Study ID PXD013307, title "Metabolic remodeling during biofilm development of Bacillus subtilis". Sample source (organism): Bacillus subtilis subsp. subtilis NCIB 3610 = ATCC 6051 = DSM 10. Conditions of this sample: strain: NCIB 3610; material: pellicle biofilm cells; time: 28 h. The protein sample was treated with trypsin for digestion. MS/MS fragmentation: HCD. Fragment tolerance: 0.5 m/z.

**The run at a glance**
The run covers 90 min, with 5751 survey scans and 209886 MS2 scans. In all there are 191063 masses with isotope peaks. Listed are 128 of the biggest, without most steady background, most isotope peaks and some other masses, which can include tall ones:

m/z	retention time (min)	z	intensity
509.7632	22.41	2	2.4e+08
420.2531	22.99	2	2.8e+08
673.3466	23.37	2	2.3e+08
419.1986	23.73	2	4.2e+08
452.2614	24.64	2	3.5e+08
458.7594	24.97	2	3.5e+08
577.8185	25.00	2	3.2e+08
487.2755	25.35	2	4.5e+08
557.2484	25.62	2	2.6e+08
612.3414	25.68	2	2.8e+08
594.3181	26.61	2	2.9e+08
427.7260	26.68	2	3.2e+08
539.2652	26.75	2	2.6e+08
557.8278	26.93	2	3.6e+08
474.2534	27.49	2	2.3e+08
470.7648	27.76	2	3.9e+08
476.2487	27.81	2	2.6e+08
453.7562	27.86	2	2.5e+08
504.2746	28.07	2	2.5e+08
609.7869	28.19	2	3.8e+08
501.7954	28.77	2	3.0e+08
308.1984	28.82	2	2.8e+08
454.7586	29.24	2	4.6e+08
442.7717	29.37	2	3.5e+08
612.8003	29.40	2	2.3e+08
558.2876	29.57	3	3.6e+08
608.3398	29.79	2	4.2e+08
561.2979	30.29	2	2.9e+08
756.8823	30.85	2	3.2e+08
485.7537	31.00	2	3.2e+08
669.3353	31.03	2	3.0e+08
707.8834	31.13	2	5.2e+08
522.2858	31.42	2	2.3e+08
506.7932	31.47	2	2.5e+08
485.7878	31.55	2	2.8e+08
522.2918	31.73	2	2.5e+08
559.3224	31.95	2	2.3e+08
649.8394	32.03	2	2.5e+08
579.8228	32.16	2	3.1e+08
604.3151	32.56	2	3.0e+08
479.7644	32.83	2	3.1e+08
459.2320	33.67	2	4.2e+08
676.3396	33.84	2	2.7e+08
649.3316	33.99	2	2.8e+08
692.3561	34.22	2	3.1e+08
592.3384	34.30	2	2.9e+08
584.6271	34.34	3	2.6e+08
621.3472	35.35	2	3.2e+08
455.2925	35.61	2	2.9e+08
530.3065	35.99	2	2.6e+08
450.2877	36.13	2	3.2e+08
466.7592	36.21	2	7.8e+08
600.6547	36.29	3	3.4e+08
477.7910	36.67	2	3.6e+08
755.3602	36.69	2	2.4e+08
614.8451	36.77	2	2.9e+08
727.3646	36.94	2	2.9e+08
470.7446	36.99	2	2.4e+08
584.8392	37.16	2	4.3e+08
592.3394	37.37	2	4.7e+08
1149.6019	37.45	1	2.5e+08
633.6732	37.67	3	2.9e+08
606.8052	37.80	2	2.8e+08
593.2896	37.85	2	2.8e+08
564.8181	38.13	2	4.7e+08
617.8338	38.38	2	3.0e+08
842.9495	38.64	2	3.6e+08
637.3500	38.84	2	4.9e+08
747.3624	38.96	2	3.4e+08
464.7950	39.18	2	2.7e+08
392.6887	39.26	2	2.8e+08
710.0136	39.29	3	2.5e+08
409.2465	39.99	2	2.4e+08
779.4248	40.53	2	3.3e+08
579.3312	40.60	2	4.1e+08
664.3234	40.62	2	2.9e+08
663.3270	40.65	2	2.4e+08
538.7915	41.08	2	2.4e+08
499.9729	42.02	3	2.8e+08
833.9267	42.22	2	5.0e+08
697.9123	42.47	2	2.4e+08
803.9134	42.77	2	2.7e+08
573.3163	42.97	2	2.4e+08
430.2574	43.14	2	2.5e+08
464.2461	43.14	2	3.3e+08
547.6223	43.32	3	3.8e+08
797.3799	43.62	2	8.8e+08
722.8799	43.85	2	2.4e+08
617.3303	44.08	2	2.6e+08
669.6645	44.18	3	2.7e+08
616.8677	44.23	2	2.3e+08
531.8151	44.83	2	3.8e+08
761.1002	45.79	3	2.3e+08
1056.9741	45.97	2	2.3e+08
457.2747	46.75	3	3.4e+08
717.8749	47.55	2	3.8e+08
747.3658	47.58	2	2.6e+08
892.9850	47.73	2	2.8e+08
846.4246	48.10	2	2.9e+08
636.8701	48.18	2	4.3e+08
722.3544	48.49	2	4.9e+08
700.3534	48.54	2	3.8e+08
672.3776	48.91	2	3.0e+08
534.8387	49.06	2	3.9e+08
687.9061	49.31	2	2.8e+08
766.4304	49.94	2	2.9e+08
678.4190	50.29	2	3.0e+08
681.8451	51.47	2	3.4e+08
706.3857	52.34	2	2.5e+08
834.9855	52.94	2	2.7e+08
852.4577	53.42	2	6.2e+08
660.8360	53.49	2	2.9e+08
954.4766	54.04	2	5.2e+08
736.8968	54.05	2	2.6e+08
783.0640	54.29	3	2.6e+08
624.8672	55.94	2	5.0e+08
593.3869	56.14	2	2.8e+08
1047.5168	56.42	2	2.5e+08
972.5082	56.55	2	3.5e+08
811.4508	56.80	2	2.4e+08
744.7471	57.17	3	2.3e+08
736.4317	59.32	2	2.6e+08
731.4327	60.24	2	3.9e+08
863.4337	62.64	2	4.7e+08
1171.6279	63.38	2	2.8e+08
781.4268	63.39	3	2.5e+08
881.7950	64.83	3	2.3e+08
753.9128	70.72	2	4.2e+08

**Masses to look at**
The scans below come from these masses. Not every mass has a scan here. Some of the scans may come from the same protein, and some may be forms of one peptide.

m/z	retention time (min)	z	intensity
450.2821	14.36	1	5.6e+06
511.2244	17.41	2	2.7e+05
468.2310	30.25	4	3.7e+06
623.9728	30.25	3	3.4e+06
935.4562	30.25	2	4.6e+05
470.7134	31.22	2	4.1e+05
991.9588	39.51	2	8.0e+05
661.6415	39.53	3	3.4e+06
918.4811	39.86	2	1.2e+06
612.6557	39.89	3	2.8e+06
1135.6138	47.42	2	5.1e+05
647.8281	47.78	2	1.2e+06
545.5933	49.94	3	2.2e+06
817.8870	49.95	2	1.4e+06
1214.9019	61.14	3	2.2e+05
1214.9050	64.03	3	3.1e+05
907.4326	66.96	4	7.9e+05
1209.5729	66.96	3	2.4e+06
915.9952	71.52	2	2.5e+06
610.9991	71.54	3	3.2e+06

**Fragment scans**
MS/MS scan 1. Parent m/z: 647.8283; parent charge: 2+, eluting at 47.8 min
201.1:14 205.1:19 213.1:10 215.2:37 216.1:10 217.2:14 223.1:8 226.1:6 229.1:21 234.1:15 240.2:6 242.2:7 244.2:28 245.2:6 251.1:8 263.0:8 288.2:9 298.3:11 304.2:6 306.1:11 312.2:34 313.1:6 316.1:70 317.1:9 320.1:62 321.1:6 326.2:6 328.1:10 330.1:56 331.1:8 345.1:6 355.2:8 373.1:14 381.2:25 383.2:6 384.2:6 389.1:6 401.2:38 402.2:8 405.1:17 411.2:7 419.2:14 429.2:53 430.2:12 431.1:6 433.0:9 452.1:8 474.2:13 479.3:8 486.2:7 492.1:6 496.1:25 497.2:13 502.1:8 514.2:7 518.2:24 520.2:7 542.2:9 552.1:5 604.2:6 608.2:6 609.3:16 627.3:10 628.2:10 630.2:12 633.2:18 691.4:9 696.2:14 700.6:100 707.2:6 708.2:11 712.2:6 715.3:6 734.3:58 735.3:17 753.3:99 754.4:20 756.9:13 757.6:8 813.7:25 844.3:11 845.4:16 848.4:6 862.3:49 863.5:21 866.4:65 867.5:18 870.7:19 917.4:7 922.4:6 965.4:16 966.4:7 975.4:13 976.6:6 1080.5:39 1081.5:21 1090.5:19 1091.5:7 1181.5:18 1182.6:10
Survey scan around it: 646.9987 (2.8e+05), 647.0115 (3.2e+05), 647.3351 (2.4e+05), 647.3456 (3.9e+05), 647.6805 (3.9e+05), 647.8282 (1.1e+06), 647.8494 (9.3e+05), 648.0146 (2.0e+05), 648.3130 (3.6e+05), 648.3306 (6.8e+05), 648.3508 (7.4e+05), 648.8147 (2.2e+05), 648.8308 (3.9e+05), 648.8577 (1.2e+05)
Sequence: GFDLQTDVLMR [fairly high, 90%]
Source protein: Plipastatin synthase subunit C (ppsC, P39847)
Explained peaks:
b2 205.1
y2 306.1
b3 320.1
y3-H2O 401.2
a4 405.1
y3 419.2
b4 433.0
y4 518.2
y5 633.2
y6 734.3
y6 isotope 735.3
y7-H2O 844.3
y7-NH3 845.4
a8 848.4
y7 862.3
y7 isotope 863.5
y8 975.4
y8 isotope 976.6
y9 1090.5
y9 isotope 1091.5

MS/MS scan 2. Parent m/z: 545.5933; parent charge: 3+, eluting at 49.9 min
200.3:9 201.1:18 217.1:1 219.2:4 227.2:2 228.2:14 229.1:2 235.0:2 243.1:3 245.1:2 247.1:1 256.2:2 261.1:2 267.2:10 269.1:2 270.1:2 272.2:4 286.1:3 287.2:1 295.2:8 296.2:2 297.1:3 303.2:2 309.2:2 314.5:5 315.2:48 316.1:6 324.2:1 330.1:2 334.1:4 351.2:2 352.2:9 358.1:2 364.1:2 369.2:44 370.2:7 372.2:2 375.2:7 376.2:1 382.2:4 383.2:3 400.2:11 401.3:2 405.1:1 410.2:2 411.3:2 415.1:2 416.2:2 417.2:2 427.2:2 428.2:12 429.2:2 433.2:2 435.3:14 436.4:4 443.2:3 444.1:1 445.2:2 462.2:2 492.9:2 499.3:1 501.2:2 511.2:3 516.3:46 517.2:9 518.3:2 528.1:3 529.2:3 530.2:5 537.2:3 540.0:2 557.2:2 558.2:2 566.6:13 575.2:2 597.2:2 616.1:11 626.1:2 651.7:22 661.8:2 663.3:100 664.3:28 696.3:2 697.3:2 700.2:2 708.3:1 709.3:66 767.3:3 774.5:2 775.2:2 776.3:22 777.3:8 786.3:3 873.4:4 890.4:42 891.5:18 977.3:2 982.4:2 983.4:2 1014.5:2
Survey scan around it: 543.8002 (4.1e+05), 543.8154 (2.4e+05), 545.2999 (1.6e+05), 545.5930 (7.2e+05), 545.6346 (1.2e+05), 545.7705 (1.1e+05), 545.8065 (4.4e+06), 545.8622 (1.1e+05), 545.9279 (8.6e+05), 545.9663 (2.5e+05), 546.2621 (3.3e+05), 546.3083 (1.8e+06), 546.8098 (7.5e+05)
Sequence: SMDAVFDRYDIFR [high, 99%]
Source protein: Plipastatin synthase subunit C (ppsC, P39847)
Explained peaks:
b2-H2O 201.1
b2 219.2
b3 334.1
y3 or y6^2+ 435.3
y7^2+ 492.9
y8^2+ 566.6
y9^2+ 616.1
y10^2+ 651.7
y11^2+ 709.3
y12^2+ 774.5

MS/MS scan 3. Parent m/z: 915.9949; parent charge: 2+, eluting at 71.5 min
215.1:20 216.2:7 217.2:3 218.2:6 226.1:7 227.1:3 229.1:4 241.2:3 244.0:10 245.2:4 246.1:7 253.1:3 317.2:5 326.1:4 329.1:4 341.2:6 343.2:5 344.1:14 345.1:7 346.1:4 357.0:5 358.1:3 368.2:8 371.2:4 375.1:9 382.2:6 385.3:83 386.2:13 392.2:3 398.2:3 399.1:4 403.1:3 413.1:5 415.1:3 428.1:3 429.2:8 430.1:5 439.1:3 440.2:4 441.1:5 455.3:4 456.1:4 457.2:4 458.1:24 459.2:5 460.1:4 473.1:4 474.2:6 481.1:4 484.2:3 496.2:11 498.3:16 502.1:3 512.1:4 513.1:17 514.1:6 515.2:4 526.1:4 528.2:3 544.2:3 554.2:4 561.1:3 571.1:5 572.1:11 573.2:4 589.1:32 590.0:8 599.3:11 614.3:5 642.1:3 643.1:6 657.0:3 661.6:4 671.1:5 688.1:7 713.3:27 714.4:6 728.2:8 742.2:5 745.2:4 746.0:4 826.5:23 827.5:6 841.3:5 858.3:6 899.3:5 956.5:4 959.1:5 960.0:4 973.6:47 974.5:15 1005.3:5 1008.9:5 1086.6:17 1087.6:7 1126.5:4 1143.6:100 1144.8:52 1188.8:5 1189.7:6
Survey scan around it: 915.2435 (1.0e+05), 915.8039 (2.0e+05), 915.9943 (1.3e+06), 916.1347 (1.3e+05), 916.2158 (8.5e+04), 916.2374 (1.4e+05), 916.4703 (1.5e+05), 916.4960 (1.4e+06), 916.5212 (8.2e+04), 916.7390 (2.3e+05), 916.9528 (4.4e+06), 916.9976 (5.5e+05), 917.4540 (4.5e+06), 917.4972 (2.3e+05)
Sequence: DVENMVGLFINTIPIR [high, 99%]
Source protein: Plipastatin synthase subunit C (ppsC, P39847)
Explained peaks:
b2 215.1
b3-H2O 326.1
b3 344.1
y3-NH3 368.2
y3 385.3
y3 isotope 386.2
b4-H2O 440.2
b4-NH3 441.1
b4 458.1
b4 isotope 459.2
y4 498.3
b5-H2O 571.1
b5-NH3 or y10^2+ 572.1
b5 589.1
b5 isotope 590.0
y5 599.3
y6 713.3
y6 isotope 714.4
b7-NH3 728.2
y7 826.5
y7 isotope 827.5
b8 858.3
y8 973.6
y8 isotope 974.5
b9 1005.3
y9 1086.6
y9 isotope 1087.6
y10 1143.6
y10 isotope 1144.8

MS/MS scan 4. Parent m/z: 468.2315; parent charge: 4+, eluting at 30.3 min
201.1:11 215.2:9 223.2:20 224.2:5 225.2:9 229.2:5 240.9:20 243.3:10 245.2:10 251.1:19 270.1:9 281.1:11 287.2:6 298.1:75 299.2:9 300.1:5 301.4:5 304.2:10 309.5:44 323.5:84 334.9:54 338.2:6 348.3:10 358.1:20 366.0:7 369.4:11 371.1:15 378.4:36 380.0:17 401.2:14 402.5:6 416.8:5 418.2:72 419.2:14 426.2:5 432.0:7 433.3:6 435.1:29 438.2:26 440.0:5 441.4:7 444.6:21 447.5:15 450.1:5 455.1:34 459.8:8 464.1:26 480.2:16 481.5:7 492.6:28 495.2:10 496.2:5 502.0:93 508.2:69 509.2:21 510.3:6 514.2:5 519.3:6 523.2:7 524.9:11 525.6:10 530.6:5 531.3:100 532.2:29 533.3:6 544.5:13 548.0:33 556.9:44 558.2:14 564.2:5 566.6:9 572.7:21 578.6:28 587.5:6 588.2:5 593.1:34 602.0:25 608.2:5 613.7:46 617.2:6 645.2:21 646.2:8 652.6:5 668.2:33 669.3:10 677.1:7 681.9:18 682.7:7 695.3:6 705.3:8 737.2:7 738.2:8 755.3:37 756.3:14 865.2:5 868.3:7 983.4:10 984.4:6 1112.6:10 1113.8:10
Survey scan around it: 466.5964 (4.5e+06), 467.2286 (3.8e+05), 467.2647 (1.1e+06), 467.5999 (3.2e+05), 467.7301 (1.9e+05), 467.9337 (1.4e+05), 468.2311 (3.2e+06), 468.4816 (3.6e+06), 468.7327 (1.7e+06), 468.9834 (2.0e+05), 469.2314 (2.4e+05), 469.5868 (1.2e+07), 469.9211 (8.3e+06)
Sequence: HC[Carbamidomethyl]PIHIEDISHLNER [high, 99%]
Source protein: Plipastatin synthase subunit C (ppsC, P39847)
Explained peaks:
a2 270.1
y2-NH3 287.2
b2 298.1
y2 304.2
b8^3+ or y5^2+ 334.9
y6^2+ 378.4
y3-NH3 401.2
y3 418.2
y3 isotope 419.2
y7^2+ or b7-H2O^2+ 435.1
y11^3+ 455.1
a4 480.2
b8^2+ 502.0
b4 508.2
b4 isotope 509.2
y4 531.3
y4 isotope 532.2
y9^2+ 556.9
b9^2+ 558.2
b10^2+ 602.0
y10^2+ 613.7
b5 645.2
b5 isotope 646.2
y5 668.2
y5 isotope 669.3
y11^2+ 681.9
y6 755.3
y6 isotope 756.3
y8 983.4
y9 1112.6

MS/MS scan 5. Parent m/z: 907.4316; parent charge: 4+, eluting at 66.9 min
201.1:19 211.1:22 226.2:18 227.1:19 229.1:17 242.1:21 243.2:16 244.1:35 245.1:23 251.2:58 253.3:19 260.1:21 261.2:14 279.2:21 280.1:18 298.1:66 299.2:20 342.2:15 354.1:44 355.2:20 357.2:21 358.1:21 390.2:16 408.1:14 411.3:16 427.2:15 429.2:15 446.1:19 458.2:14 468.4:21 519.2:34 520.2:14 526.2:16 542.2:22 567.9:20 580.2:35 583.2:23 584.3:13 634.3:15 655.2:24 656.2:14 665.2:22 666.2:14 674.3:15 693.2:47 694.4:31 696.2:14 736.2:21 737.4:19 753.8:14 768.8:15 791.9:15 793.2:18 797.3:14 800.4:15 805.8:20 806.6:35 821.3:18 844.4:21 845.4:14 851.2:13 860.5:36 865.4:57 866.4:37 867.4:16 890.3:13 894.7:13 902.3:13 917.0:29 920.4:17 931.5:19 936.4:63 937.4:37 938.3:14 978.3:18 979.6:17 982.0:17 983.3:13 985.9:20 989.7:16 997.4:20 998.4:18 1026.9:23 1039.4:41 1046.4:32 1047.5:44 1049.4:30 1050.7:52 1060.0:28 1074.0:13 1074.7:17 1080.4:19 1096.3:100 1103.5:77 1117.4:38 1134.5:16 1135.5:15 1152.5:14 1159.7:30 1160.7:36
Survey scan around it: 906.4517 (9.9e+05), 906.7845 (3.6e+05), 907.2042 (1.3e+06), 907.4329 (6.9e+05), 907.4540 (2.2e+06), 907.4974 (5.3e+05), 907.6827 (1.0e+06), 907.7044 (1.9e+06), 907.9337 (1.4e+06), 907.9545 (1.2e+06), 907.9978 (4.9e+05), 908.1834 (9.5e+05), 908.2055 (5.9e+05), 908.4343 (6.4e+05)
Sequence: PQQPEIQDIYPLSFMQEGMLFHSLYDEQSR [high, 99%]
Source protein: Plipastatin synthase subunit C (ppsC, P39847)
Explained peaks:
b3 354.1
y3 390.2
y4 519.2
y4 isotope 520.2
y9^2+ 567.9
b5 580.2
y5 634.3
b6 693.2
y6 797.3
b7 821.3
y15^2+ 920.4
b8 936.4
b8 isotope 937.4
y16^2+ 985.9
y8 997.4
b9 1049.4
b19^2+ or y9-NH3 1117.4
y9 1134.5
y19^2+ 1159.7

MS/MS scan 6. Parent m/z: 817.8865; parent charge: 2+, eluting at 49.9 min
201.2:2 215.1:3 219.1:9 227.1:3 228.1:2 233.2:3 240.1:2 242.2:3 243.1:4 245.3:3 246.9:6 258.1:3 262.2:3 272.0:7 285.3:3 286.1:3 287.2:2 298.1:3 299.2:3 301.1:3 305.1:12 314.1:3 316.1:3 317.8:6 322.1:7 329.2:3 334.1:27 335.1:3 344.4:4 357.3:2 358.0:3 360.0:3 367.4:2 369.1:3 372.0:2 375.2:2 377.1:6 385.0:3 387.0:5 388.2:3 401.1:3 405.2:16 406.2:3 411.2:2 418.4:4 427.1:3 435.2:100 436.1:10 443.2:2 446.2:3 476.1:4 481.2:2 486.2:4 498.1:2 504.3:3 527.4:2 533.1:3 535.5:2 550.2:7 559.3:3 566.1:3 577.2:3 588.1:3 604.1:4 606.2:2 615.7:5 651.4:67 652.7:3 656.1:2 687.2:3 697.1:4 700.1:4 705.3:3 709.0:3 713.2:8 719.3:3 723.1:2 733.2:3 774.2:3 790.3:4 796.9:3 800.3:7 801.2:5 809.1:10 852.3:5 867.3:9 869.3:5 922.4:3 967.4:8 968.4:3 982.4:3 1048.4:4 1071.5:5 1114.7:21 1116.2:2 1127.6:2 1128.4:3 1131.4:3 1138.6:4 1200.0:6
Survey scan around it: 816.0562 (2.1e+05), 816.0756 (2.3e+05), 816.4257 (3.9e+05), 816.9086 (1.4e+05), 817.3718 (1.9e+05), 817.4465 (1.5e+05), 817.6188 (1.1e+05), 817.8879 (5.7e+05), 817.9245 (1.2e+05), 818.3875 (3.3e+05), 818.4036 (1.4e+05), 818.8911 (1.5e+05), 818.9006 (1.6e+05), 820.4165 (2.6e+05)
Sequence: SMDAVFDRYDIFR [high, 99%]
Source protein: Plipastatin synthase subunit C (ppsC, P39847)
Explained peaks:
b2 219.1
y2-NH3 305.1
b3-H2O 316.1
y2 322.1
b3 334.1
a4 377.1
b4-H2O 387.0
b4 405.2
b4 isotope 406.2
y3 435.2
y3 isotope 436.1
a5 476.1
b5-H2O 486.2
b5 504.3
y4 550.2
y10^2+ or b6 651.4
y5 713.2
precursor-H2O^2+ 809.1
y6 869.3
b8 922.4
y7-NH3 967.4
y7-NH3 isotope 968.4
y8-NH3 1114.7

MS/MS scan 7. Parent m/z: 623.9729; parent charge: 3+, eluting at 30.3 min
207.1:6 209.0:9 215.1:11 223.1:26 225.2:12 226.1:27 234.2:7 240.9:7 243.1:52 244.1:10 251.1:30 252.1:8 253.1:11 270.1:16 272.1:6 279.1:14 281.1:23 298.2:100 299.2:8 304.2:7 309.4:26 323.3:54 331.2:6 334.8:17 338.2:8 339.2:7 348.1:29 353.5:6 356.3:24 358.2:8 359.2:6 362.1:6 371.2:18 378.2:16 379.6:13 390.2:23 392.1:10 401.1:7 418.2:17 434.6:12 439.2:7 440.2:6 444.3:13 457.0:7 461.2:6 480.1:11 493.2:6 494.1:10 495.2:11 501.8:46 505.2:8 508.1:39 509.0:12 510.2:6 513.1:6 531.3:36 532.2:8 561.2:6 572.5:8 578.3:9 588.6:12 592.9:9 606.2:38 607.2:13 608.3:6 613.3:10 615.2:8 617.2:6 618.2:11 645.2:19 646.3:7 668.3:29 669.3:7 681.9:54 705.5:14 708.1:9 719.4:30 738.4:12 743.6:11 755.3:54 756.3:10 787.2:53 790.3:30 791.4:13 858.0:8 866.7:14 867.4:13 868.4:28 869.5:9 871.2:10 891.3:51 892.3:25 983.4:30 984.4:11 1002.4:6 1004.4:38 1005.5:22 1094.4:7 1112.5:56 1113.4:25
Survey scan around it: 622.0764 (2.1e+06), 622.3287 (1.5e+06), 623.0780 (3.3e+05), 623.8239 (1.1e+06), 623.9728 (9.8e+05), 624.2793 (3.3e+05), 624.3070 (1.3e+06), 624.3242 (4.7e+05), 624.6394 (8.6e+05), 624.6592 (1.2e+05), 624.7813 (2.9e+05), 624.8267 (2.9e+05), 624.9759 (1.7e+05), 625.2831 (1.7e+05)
The same neutral mass as scan 4, at another charge and at about the same time. Recurring here: scan 4's y4, y5, y6, y6^2+, y8, y9, y10^2+ and y11^2+.
Sequence: HC[Carbamidomethyl]PIHIEDISHLNER [high, 99%]
Source protein: Plipastatin synthase subunit C (ppsC, P39847)
Explained peaks:
a2 270.1
b2 298.2
y2 304.2
b5^2+ 323.3
y5^2+ or b8^3+ 334.8
y6^2+ 378.2
b6^2+ 379.6
y3 418.2
y7^2+ 434.6
b7^2+ 444.3
b8^2+ 501.8
b4 508.1
b4 isotope 509.0
y4 531.3
y4 isotope 532.2
b10-H2O^2+ 592.9
y10^2+ 613.3
a5 617.2
precursor-H2O^3+ 618.2
b5 645.2
b5 isotope 646.3
y5 668.3
y5 isotope 669.3
y11^2+ 681.9
y12^2+ 738.4
y6 755.3
y6 isotope 756.3
y13^2+ 787.2
y14^2+ 867.4
y7 868.4
y7 isotope 869.5
y8 983.4
y8 isotope 984.4
b8 1002.4
y9 1112.5
y9 isotope 1113.4

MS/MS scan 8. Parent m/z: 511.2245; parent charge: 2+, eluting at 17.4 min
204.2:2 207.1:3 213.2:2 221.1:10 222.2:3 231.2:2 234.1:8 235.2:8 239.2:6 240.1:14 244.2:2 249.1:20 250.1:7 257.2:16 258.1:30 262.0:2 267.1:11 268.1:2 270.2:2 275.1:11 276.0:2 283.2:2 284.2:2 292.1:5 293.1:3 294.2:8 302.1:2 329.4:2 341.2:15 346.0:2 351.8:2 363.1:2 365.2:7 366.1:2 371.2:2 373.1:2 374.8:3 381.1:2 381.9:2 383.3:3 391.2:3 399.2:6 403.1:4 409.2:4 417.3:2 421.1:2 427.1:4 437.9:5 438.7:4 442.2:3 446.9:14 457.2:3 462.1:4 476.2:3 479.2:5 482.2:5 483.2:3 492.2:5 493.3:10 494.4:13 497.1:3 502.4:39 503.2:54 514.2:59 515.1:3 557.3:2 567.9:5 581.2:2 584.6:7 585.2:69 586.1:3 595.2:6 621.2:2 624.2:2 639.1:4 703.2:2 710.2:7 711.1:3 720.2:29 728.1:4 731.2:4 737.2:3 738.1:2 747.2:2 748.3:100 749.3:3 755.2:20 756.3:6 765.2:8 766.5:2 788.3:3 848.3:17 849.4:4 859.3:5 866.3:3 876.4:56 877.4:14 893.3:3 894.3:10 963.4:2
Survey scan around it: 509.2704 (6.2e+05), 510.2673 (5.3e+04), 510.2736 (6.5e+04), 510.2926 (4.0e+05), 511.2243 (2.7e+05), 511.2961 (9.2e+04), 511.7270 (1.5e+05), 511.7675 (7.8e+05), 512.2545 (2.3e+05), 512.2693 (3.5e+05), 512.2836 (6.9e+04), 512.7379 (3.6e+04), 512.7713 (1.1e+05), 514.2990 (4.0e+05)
Sequence: EHC[Carbamidomethyl]TEAFK [high, 99%]
Source protein: Plipastatin synthase subunit C (ppsC, P39847)
Explained peaks:
a2 239.2
b2-H2O 249.1
b2 267.1
y2 294.2
y3 365.2
y3 isotope 366.1
a3 399.2
b3-H2O 409.2
b3 427.1
y7^2+ 446.9
y4 494.4
precursor-H2O^2+ 502.4
precursor-NH3^2+ 503.2
y6 755.2
y6 isotope 756.3

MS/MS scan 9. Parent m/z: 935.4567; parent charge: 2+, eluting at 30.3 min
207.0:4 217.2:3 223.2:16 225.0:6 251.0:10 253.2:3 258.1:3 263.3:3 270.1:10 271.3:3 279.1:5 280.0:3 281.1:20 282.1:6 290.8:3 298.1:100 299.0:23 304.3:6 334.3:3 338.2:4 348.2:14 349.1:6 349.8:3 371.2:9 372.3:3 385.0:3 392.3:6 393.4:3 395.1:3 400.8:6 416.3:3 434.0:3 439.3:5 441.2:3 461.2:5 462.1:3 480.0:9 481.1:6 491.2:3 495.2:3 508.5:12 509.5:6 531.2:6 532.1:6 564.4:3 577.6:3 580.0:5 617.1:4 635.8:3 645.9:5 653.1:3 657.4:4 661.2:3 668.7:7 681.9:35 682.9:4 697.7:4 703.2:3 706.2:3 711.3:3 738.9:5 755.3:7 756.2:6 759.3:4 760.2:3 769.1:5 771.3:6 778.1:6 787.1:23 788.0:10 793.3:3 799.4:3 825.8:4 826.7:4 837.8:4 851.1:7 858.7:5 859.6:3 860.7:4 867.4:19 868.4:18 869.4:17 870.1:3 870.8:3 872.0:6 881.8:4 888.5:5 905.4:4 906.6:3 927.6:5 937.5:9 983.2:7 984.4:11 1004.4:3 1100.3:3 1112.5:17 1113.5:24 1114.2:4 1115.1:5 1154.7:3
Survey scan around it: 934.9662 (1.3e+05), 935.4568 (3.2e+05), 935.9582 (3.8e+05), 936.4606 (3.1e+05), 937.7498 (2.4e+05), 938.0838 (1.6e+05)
The same neutral mass as scan 4, at another charge and at about the same time. Recurring here: that scan's b2, y2, y4, y6, y9 and y11^2+.
Sequence: HC[Carbamidomethyl]PIHIEDISHLNER [high, 99%]
Source protein: Plipastatin synthase subunit C (ppsC, P39847)
Explained peaks:
a2 270.1
b2-NH3 281.1
b2 298.1
y2 304.3
b3 395.1
y4 531.2
y11^2+ 681.9
y6 755.3
y13^2+ 787.1
y14^2+ 867.4
y7 868.4
b8-H2O 984.4
y9 1112.5

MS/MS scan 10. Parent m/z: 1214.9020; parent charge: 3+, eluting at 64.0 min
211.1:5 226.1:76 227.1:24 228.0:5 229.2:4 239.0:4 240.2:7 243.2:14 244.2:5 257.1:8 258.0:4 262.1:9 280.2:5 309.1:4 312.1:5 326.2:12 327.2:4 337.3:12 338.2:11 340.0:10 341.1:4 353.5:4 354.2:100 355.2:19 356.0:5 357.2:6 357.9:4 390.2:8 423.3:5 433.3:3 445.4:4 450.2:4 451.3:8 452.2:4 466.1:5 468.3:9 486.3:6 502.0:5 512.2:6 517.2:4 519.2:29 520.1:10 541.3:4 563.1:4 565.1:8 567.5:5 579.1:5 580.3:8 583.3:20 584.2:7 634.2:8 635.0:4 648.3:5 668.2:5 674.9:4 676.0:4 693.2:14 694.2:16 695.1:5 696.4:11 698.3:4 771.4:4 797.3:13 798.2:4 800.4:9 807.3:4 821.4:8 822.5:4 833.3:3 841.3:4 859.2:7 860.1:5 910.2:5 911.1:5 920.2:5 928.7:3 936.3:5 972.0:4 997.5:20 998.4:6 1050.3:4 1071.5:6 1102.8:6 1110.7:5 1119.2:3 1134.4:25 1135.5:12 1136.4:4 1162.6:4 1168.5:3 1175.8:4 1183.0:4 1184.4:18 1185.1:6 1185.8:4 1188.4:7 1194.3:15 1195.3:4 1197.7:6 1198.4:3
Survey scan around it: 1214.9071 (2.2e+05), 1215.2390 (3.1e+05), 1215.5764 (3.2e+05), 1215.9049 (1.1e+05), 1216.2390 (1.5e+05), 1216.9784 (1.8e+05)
Against scan 5, this peptide measures about 15.99 Da heavier. Shared peaks include scan 5's b7, b8, y3, y4, y5, y6, y8 and y9.
Sequence: PQQPEIQDIYPLSFMQEGM[Oxidation]LFHSLYDEQSR [medium, 70%]; alternatively PQQPEIQDIYPLSFM[Oxidation]QEGMLFHSLYDEQSR [very low, 30%]
Source protein: Plipastatin synthase subunit C (ppsC, P39847)
Explained peaks for the leading candidate:
b2 226.1
y2 262.1
a3 326.2
b3 354.2
b3 isotope 355.2
y3 390.2
b4 451.3
y4 519.2
y4 isotope 520.1
b5 580.3
y5 634.2
y5 isotope 635.0
b6 693.2
y6 797.3
y6 isotope 798.2
b7 821.4
b7 isotope 822.5
b8 936.3
y8 997.5
y8 isotope 998.4
y9 1134.4
y9 isotope 1135.5

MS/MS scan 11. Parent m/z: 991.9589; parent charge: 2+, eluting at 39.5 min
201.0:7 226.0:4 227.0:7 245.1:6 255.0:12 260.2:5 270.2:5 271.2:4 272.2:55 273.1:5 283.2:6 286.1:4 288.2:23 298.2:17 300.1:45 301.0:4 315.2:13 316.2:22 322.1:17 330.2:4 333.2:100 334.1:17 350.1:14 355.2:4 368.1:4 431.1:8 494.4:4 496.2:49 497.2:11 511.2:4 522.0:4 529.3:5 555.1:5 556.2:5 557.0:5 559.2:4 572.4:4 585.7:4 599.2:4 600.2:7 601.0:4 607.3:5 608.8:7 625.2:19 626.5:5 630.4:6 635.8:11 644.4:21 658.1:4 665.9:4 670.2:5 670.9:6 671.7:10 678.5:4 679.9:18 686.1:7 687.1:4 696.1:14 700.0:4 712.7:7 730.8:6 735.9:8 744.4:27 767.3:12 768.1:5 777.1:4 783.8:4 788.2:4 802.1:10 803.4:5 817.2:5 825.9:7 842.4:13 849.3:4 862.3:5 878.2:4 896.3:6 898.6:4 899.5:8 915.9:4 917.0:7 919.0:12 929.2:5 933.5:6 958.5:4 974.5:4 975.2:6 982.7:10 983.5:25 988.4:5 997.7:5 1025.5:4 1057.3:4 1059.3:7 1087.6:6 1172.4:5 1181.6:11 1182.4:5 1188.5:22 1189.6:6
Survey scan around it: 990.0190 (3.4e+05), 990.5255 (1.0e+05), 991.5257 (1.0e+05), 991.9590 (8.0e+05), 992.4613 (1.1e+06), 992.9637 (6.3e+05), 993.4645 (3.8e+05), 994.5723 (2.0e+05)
Sequence: WLMQQDREEAAEYWK [high, 99%]
Source protein: Plipastatin synthase subunit C (ppsC, P39847)
Explained peaks:
a2 272.2
b2 300.1
y2-H2O 315.2
y2-NH3 316.2
y2 333.2
b3 431.1
y3 496.2
y3 isotope 497.2
b4 559.2
y4-H2O 607.3
y4 625.2
b10^2+ 644.4
b5-NH3 670.2
b11^2+ 679.9
b12^2+ 744.4
y6 767.3
y6 isotope 768.1
y13^2+ 842.4
y7 896.3
b14^2+ 919.0
b7 958.5
precursor-H2O^2+ 982.7
b8 1087.6
y9 1181.6
y9 isotope 1182.4
a9 1188.5

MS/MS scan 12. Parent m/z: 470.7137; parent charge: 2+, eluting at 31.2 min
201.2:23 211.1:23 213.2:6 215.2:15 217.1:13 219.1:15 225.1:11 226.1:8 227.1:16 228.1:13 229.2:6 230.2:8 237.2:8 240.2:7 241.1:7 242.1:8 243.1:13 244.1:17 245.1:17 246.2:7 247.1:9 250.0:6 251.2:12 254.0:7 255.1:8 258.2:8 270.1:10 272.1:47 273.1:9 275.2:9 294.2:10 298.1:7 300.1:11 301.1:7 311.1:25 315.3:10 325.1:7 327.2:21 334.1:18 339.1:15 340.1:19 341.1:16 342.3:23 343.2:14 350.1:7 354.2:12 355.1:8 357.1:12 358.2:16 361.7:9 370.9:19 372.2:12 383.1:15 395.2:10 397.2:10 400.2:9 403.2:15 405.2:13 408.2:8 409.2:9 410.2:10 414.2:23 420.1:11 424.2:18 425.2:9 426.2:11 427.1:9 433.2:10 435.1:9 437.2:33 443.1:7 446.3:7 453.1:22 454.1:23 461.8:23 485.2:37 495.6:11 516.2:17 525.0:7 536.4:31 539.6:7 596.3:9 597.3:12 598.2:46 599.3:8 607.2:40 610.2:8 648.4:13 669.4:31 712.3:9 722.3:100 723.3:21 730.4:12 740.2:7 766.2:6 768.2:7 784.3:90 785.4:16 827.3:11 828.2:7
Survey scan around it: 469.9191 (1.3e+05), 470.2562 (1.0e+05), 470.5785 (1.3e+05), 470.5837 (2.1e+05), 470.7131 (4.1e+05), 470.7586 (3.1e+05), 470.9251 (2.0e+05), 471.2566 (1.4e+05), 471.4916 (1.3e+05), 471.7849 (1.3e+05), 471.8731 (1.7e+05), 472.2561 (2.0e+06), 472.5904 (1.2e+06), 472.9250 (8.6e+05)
Against scan 6, this peptide measures about 694.35 Da lighter. The peaks in common include that scan's b2, b3 and b4.
Sequence: SMDAVFDR [high, 99%]
Source protein: Plipastatin synthase subunit C (ppsC, P39847)
Explained peaks:
b2 219.1
b3 334.1
b4 405.2
y3 437.2
precursor-H2O^2+ 461.8
y4 536.4
y5 607.2
y6 722.3
y6 isotope 723.3
b7 766.2

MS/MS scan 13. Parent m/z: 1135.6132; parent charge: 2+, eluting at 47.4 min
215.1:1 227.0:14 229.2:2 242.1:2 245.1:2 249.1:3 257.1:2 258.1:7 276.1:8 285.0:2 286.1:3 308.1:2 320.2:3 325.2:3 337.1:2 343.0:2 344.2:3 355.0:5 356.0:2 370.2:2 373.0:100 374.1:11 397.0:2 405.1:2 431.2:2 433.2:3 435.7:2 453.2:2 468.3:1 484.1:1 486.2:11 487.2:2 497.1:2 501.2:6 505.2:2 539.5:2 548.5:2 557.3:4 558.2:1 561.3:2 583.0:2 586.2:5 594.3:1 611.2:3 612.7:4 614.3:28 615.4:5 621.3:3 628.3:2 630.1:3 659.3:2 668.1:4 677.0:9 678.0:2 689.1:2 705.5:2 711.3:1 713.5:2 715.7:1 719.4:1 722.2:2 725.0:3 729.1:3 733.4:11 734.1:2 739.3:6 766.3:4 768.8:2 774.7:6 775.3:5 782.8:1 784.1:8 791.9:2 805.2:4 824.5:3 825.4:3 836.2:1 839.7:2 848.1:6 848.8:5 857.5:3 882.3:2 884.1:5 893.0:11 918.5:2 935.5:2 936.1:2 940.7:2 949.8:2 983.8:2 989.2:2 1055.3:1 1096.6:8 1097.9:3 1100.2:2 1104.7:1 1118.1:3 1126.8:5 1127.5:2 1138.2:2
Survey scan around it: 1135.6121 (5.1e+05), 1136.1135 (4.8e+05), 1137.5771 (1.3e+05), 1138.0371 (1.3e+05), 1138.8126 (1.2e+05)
Sequence: RTDQIPNGTLQQITFAIPEK [high, 99%]
Source protein: Plipastatin synthase subunit C (ppsC, P39847)
Explained peaks:
y2 276.1
y3 or b3 373.0
y4 486.2
y4 isotope 487.2
b4 501.2
y5 557.3
y5 isotope 558.2
a5 586.2
b5 614.3
b5 isotope 615.4
b12^2+ 677.0
b13^2+ 733.4
b14^2+ 784.1
b7 825.4
b16^2+ 893.0
y8 918.5
b10 1096.6

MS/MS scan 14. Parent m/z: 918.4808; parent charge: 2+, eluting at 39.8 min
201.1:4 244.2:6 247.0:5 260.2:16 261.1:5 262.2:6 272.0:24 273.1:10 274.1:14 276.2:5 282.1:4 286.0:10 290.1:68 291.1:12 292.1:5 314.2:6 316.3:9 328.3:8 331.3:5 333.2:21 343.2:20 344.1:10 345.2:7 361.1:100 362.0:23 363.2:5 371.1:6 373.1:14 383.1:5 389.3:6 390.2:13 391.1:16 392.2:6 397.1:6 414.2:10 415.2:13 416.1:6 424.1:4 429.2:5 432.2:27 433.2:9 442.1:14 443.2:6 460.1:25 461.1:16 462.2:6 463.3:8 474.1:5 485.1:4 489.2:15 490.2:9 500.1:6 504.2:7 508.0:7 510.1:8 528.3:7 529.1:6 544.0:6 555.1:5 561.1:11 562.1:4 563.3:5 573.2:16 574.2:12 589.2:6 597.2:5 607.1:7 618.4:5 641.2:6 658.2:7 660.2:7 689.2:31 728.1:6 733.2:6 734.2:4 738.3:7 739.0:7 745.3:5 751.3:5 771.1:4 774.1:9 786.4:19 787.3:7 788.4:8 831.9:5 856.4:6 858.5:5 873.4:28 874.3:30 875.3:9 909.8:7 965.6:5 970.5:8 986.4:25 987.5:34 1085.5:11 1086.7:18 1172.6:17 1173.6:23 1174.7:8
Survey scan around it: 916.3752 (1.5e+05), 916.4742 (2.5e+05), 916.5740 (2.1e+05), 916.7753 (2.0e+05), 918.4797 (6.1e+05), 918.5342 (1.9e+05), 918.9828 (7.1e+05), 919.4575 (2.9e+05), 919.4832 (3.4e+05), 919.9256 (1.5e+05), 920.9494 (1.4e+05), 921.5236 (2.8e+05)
Sequence: SSDAVFGSVISGRPSELK [high, 99%]
Source protein: Plipastatin synthase subunit C (ppsC, P39847)
Explained peaks:
y2 260.2
b3-H2O 272.0
b3 290.1
a4 333.2
b4-H2O 343.2
b4 361.1
b4 isotope 362.0
y3-H2O 371.1
y3 389.3
a5 432.2
b5-H2O 442.1
b5 460.1
y5 573.2
b6-H2O 589.2
y13^2+ 689.2
b8-H2O 733.2
y14^2+ 738.3
b8 751.3
y15^2+ 774.1
y7 786.4
y7 isotope 787.3
y8-NH3 856.4
y8 873.4
y9 986.4
y10 1085.5
y11 1172.6

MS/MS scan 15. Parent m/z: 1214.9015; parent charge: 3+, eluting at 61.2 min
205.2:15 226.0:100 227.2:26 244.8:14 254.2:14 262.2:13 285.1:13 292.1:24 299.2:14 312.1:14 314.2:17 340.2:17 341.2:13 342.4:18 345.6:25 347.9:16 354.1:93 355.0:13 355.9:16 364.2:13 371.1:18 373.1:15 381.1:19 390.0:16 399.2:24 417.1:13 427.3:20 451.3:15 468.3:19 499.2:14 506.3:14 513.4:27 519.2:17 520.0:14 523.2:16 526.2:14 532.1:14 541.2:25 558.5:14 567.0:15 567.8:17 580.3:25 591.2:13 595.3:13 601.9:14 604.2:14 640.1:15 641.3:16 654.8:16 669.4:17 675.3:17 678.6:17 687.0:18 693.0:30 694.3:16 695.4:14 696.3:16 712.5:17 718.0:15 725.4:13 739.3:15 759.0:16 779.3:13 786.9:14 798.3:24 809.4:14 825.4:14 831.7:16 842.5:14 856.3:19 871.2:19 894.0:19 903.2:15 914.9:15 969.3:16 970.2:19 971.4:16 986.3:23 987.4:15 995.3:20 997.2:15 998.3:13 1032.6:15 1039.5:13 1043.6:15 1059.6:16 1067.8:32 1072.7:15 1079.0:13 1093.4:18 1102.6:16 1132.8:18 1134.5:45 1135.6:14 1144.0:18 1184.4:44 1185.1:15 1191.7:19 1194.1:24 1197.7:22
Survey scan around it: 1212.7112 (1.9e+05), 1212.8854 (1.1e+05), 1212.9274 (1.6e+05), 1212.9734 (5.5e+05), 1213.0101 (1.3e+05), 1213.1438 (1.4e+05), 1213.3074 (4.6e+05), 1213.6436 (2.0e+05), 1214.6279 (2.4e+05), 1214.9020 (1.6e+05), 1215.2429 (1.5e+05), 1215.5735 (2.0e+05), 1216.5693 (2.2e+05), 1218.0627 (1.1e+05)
Relative to scan 5, the neutral mass is about 15.99 Da heavier. Shared peaks include scan 5's b3, b5, y4, y8 and y9.
Sequence: PQQPEIQDIYPLSFM[Oxidation]QEGMLFHSLYDEQSR [low, 55%]; alternatively PQQPEIQDIYPLSFMQEGM[Oxidation]LFHSLYDEQSR [very low, 35%]
Source protein: Plipastatin synthase subunit C (ppsC, P39847)
Explained peaks for the leading candidate:
b2 226.0
y2 262.2
b3 354.1
b3 isotope 355.0
b4 451.3
y4 519.2
b5 580.3
b6-H2O 675.3
y8 997.2
b18^2+ 1059.6
y17^2+ 1067.8
y9 1134.5
y9 isotope 1135.6

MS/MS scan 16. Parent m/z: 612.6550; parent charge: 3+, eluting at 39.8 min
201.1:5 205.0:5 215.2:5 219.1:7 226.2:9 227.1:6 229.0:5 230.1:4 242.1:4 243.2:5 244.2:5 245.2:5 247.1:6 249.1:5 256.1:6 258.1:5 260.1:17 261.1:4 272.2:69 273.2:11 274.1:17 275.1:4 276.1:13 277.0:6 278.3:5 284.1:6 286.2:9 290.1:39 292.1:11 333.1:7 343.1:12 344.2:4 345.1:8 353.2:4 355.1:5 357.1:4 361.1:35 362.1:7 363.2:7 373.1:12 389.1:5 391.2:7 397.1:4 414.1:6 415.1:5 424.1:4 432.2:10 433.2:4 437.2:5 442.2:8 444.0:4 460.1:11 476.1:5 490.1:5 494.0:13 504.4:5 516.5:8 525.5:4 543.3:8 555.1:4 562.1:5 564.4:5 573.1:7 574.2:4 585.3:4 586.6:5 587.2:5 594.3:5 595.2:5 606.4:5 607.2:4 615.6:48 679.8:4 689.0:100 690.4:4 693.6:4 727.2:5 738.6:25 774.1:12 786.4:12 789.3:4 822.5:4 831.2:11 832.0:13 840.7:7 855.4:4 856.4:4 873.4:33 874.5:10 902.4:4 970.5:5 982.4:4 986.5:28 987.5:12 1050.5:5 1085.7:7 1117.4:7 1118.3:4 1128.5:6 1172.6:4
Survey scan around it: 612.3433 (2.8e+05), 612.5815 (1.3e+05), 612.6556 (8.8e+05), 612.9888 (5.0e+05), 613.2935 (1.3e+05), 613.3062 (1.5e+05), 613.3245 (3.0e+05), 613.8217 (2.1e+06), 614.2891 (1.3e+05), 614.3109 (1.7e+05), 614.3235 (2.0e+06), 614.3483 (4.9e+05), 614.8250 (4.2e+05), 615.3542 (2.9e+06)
The same neutral mass as scan 14, at another charge and at about the same time. The peaks in common include that scan's y7, y8, y9, y10, y11, y13^2+, y14^2+ and y15^2+.
Sequence: SSDAVFGSVISGRPSELK [high, 99%]
Source protein: Plipastatin synthase subunit C (ppsC, P39847)
Explained peaks:
y2-H2O 242.1
y2 260.1
b3 290.1
b4-H2O 343.1
b4 361.1
b4 isotope 362.1
y3 389.1
a5 432.2
b5-H2O 442.2
b5 460.1
y9^2+ 494.0
y10^2+ 543.3
y12^2+ 615.6
y13^2+ 689.0
y14^2+ 738.6
y15^2+ 774.1
y7 786.4
y16^2+ 831.2
y8-H2O 855.4
y8 873.4
y8 isotope 874.5
y9 986.5
y9 isotope 987.5
b11 1050.5
y10 1085.7
y11 1172.6

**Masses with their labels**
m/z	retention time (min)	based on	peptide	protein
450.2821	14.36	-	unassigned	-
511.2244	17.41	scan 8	EHC[Carbamidomethyl]TEAFK	ppsC
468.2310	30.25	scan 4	HC[Carbamidomethyl]PIHIEDISHLNER	ppsC
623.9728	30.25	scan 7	HC[Carbamidomethyl]PIHIEDISHLNER	ppsC
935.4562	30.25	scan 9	HC[Carbamidomethyl]PIHIEDISHLNER	ppsC
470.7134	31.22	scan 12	SMDAVFDR	ppsC
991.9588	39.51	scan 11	WLMQQDREEAAEYWK	ppsC
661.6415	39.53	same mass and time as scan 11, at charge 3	WLMQQDREEAAEYWK	ppsC
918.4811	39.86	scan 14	SSDAVFGSVISGRPSELK	ppsC
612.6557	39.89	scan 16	SSDAVFGSVISGRPSELK	ppsC
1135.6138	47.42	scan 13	RTDQIPNGTLQQITFAIPEK	ppsC
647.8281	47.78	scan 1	GFDLQTDVLMR	ppsC
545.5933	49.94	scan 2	SMDAVFDRYDIFR	ppsC
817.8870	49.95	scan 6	SMDAVFDRYDIFR	ppsC
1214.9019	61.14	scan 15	PQQPEIQDIYPLSFM[Oxidation]QEGMLFHSLYDEQSR (site uncertain)	ppsC
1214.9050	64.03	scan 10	PQQPEIQDIYPLSFMQEGM[Oxidation]LFHSLYDEQSR (site uncertain)	ppsC
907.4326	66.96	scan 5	PQQPEIQDIYPLSFMQEGMLFHSLYDEQSR	ppsC
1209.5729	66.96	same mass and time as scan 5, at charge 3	PQQPEIQDIYPLSFMQEGMLFHSLYDEQSR	ppsC
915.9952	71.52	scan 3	DVENMVGLFINTIPIR	ppsC
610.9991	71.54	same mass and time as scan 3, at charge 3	DVENMVGLFINTIPIR	ppsC

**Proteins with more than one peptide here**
- Scans 1, 2, 3, 4, 5, 6, 7, 8, 9, 10, 11, 12, 13, 14, 15 and 16: 10 peptides of Plipastatin synthase subunit C (ppsC, P39847). These scans cover residues 2-31, 53-65, 85-99, 102-109, 116-126, 187-201, 216-235 and 269-302 of its 2555 residues.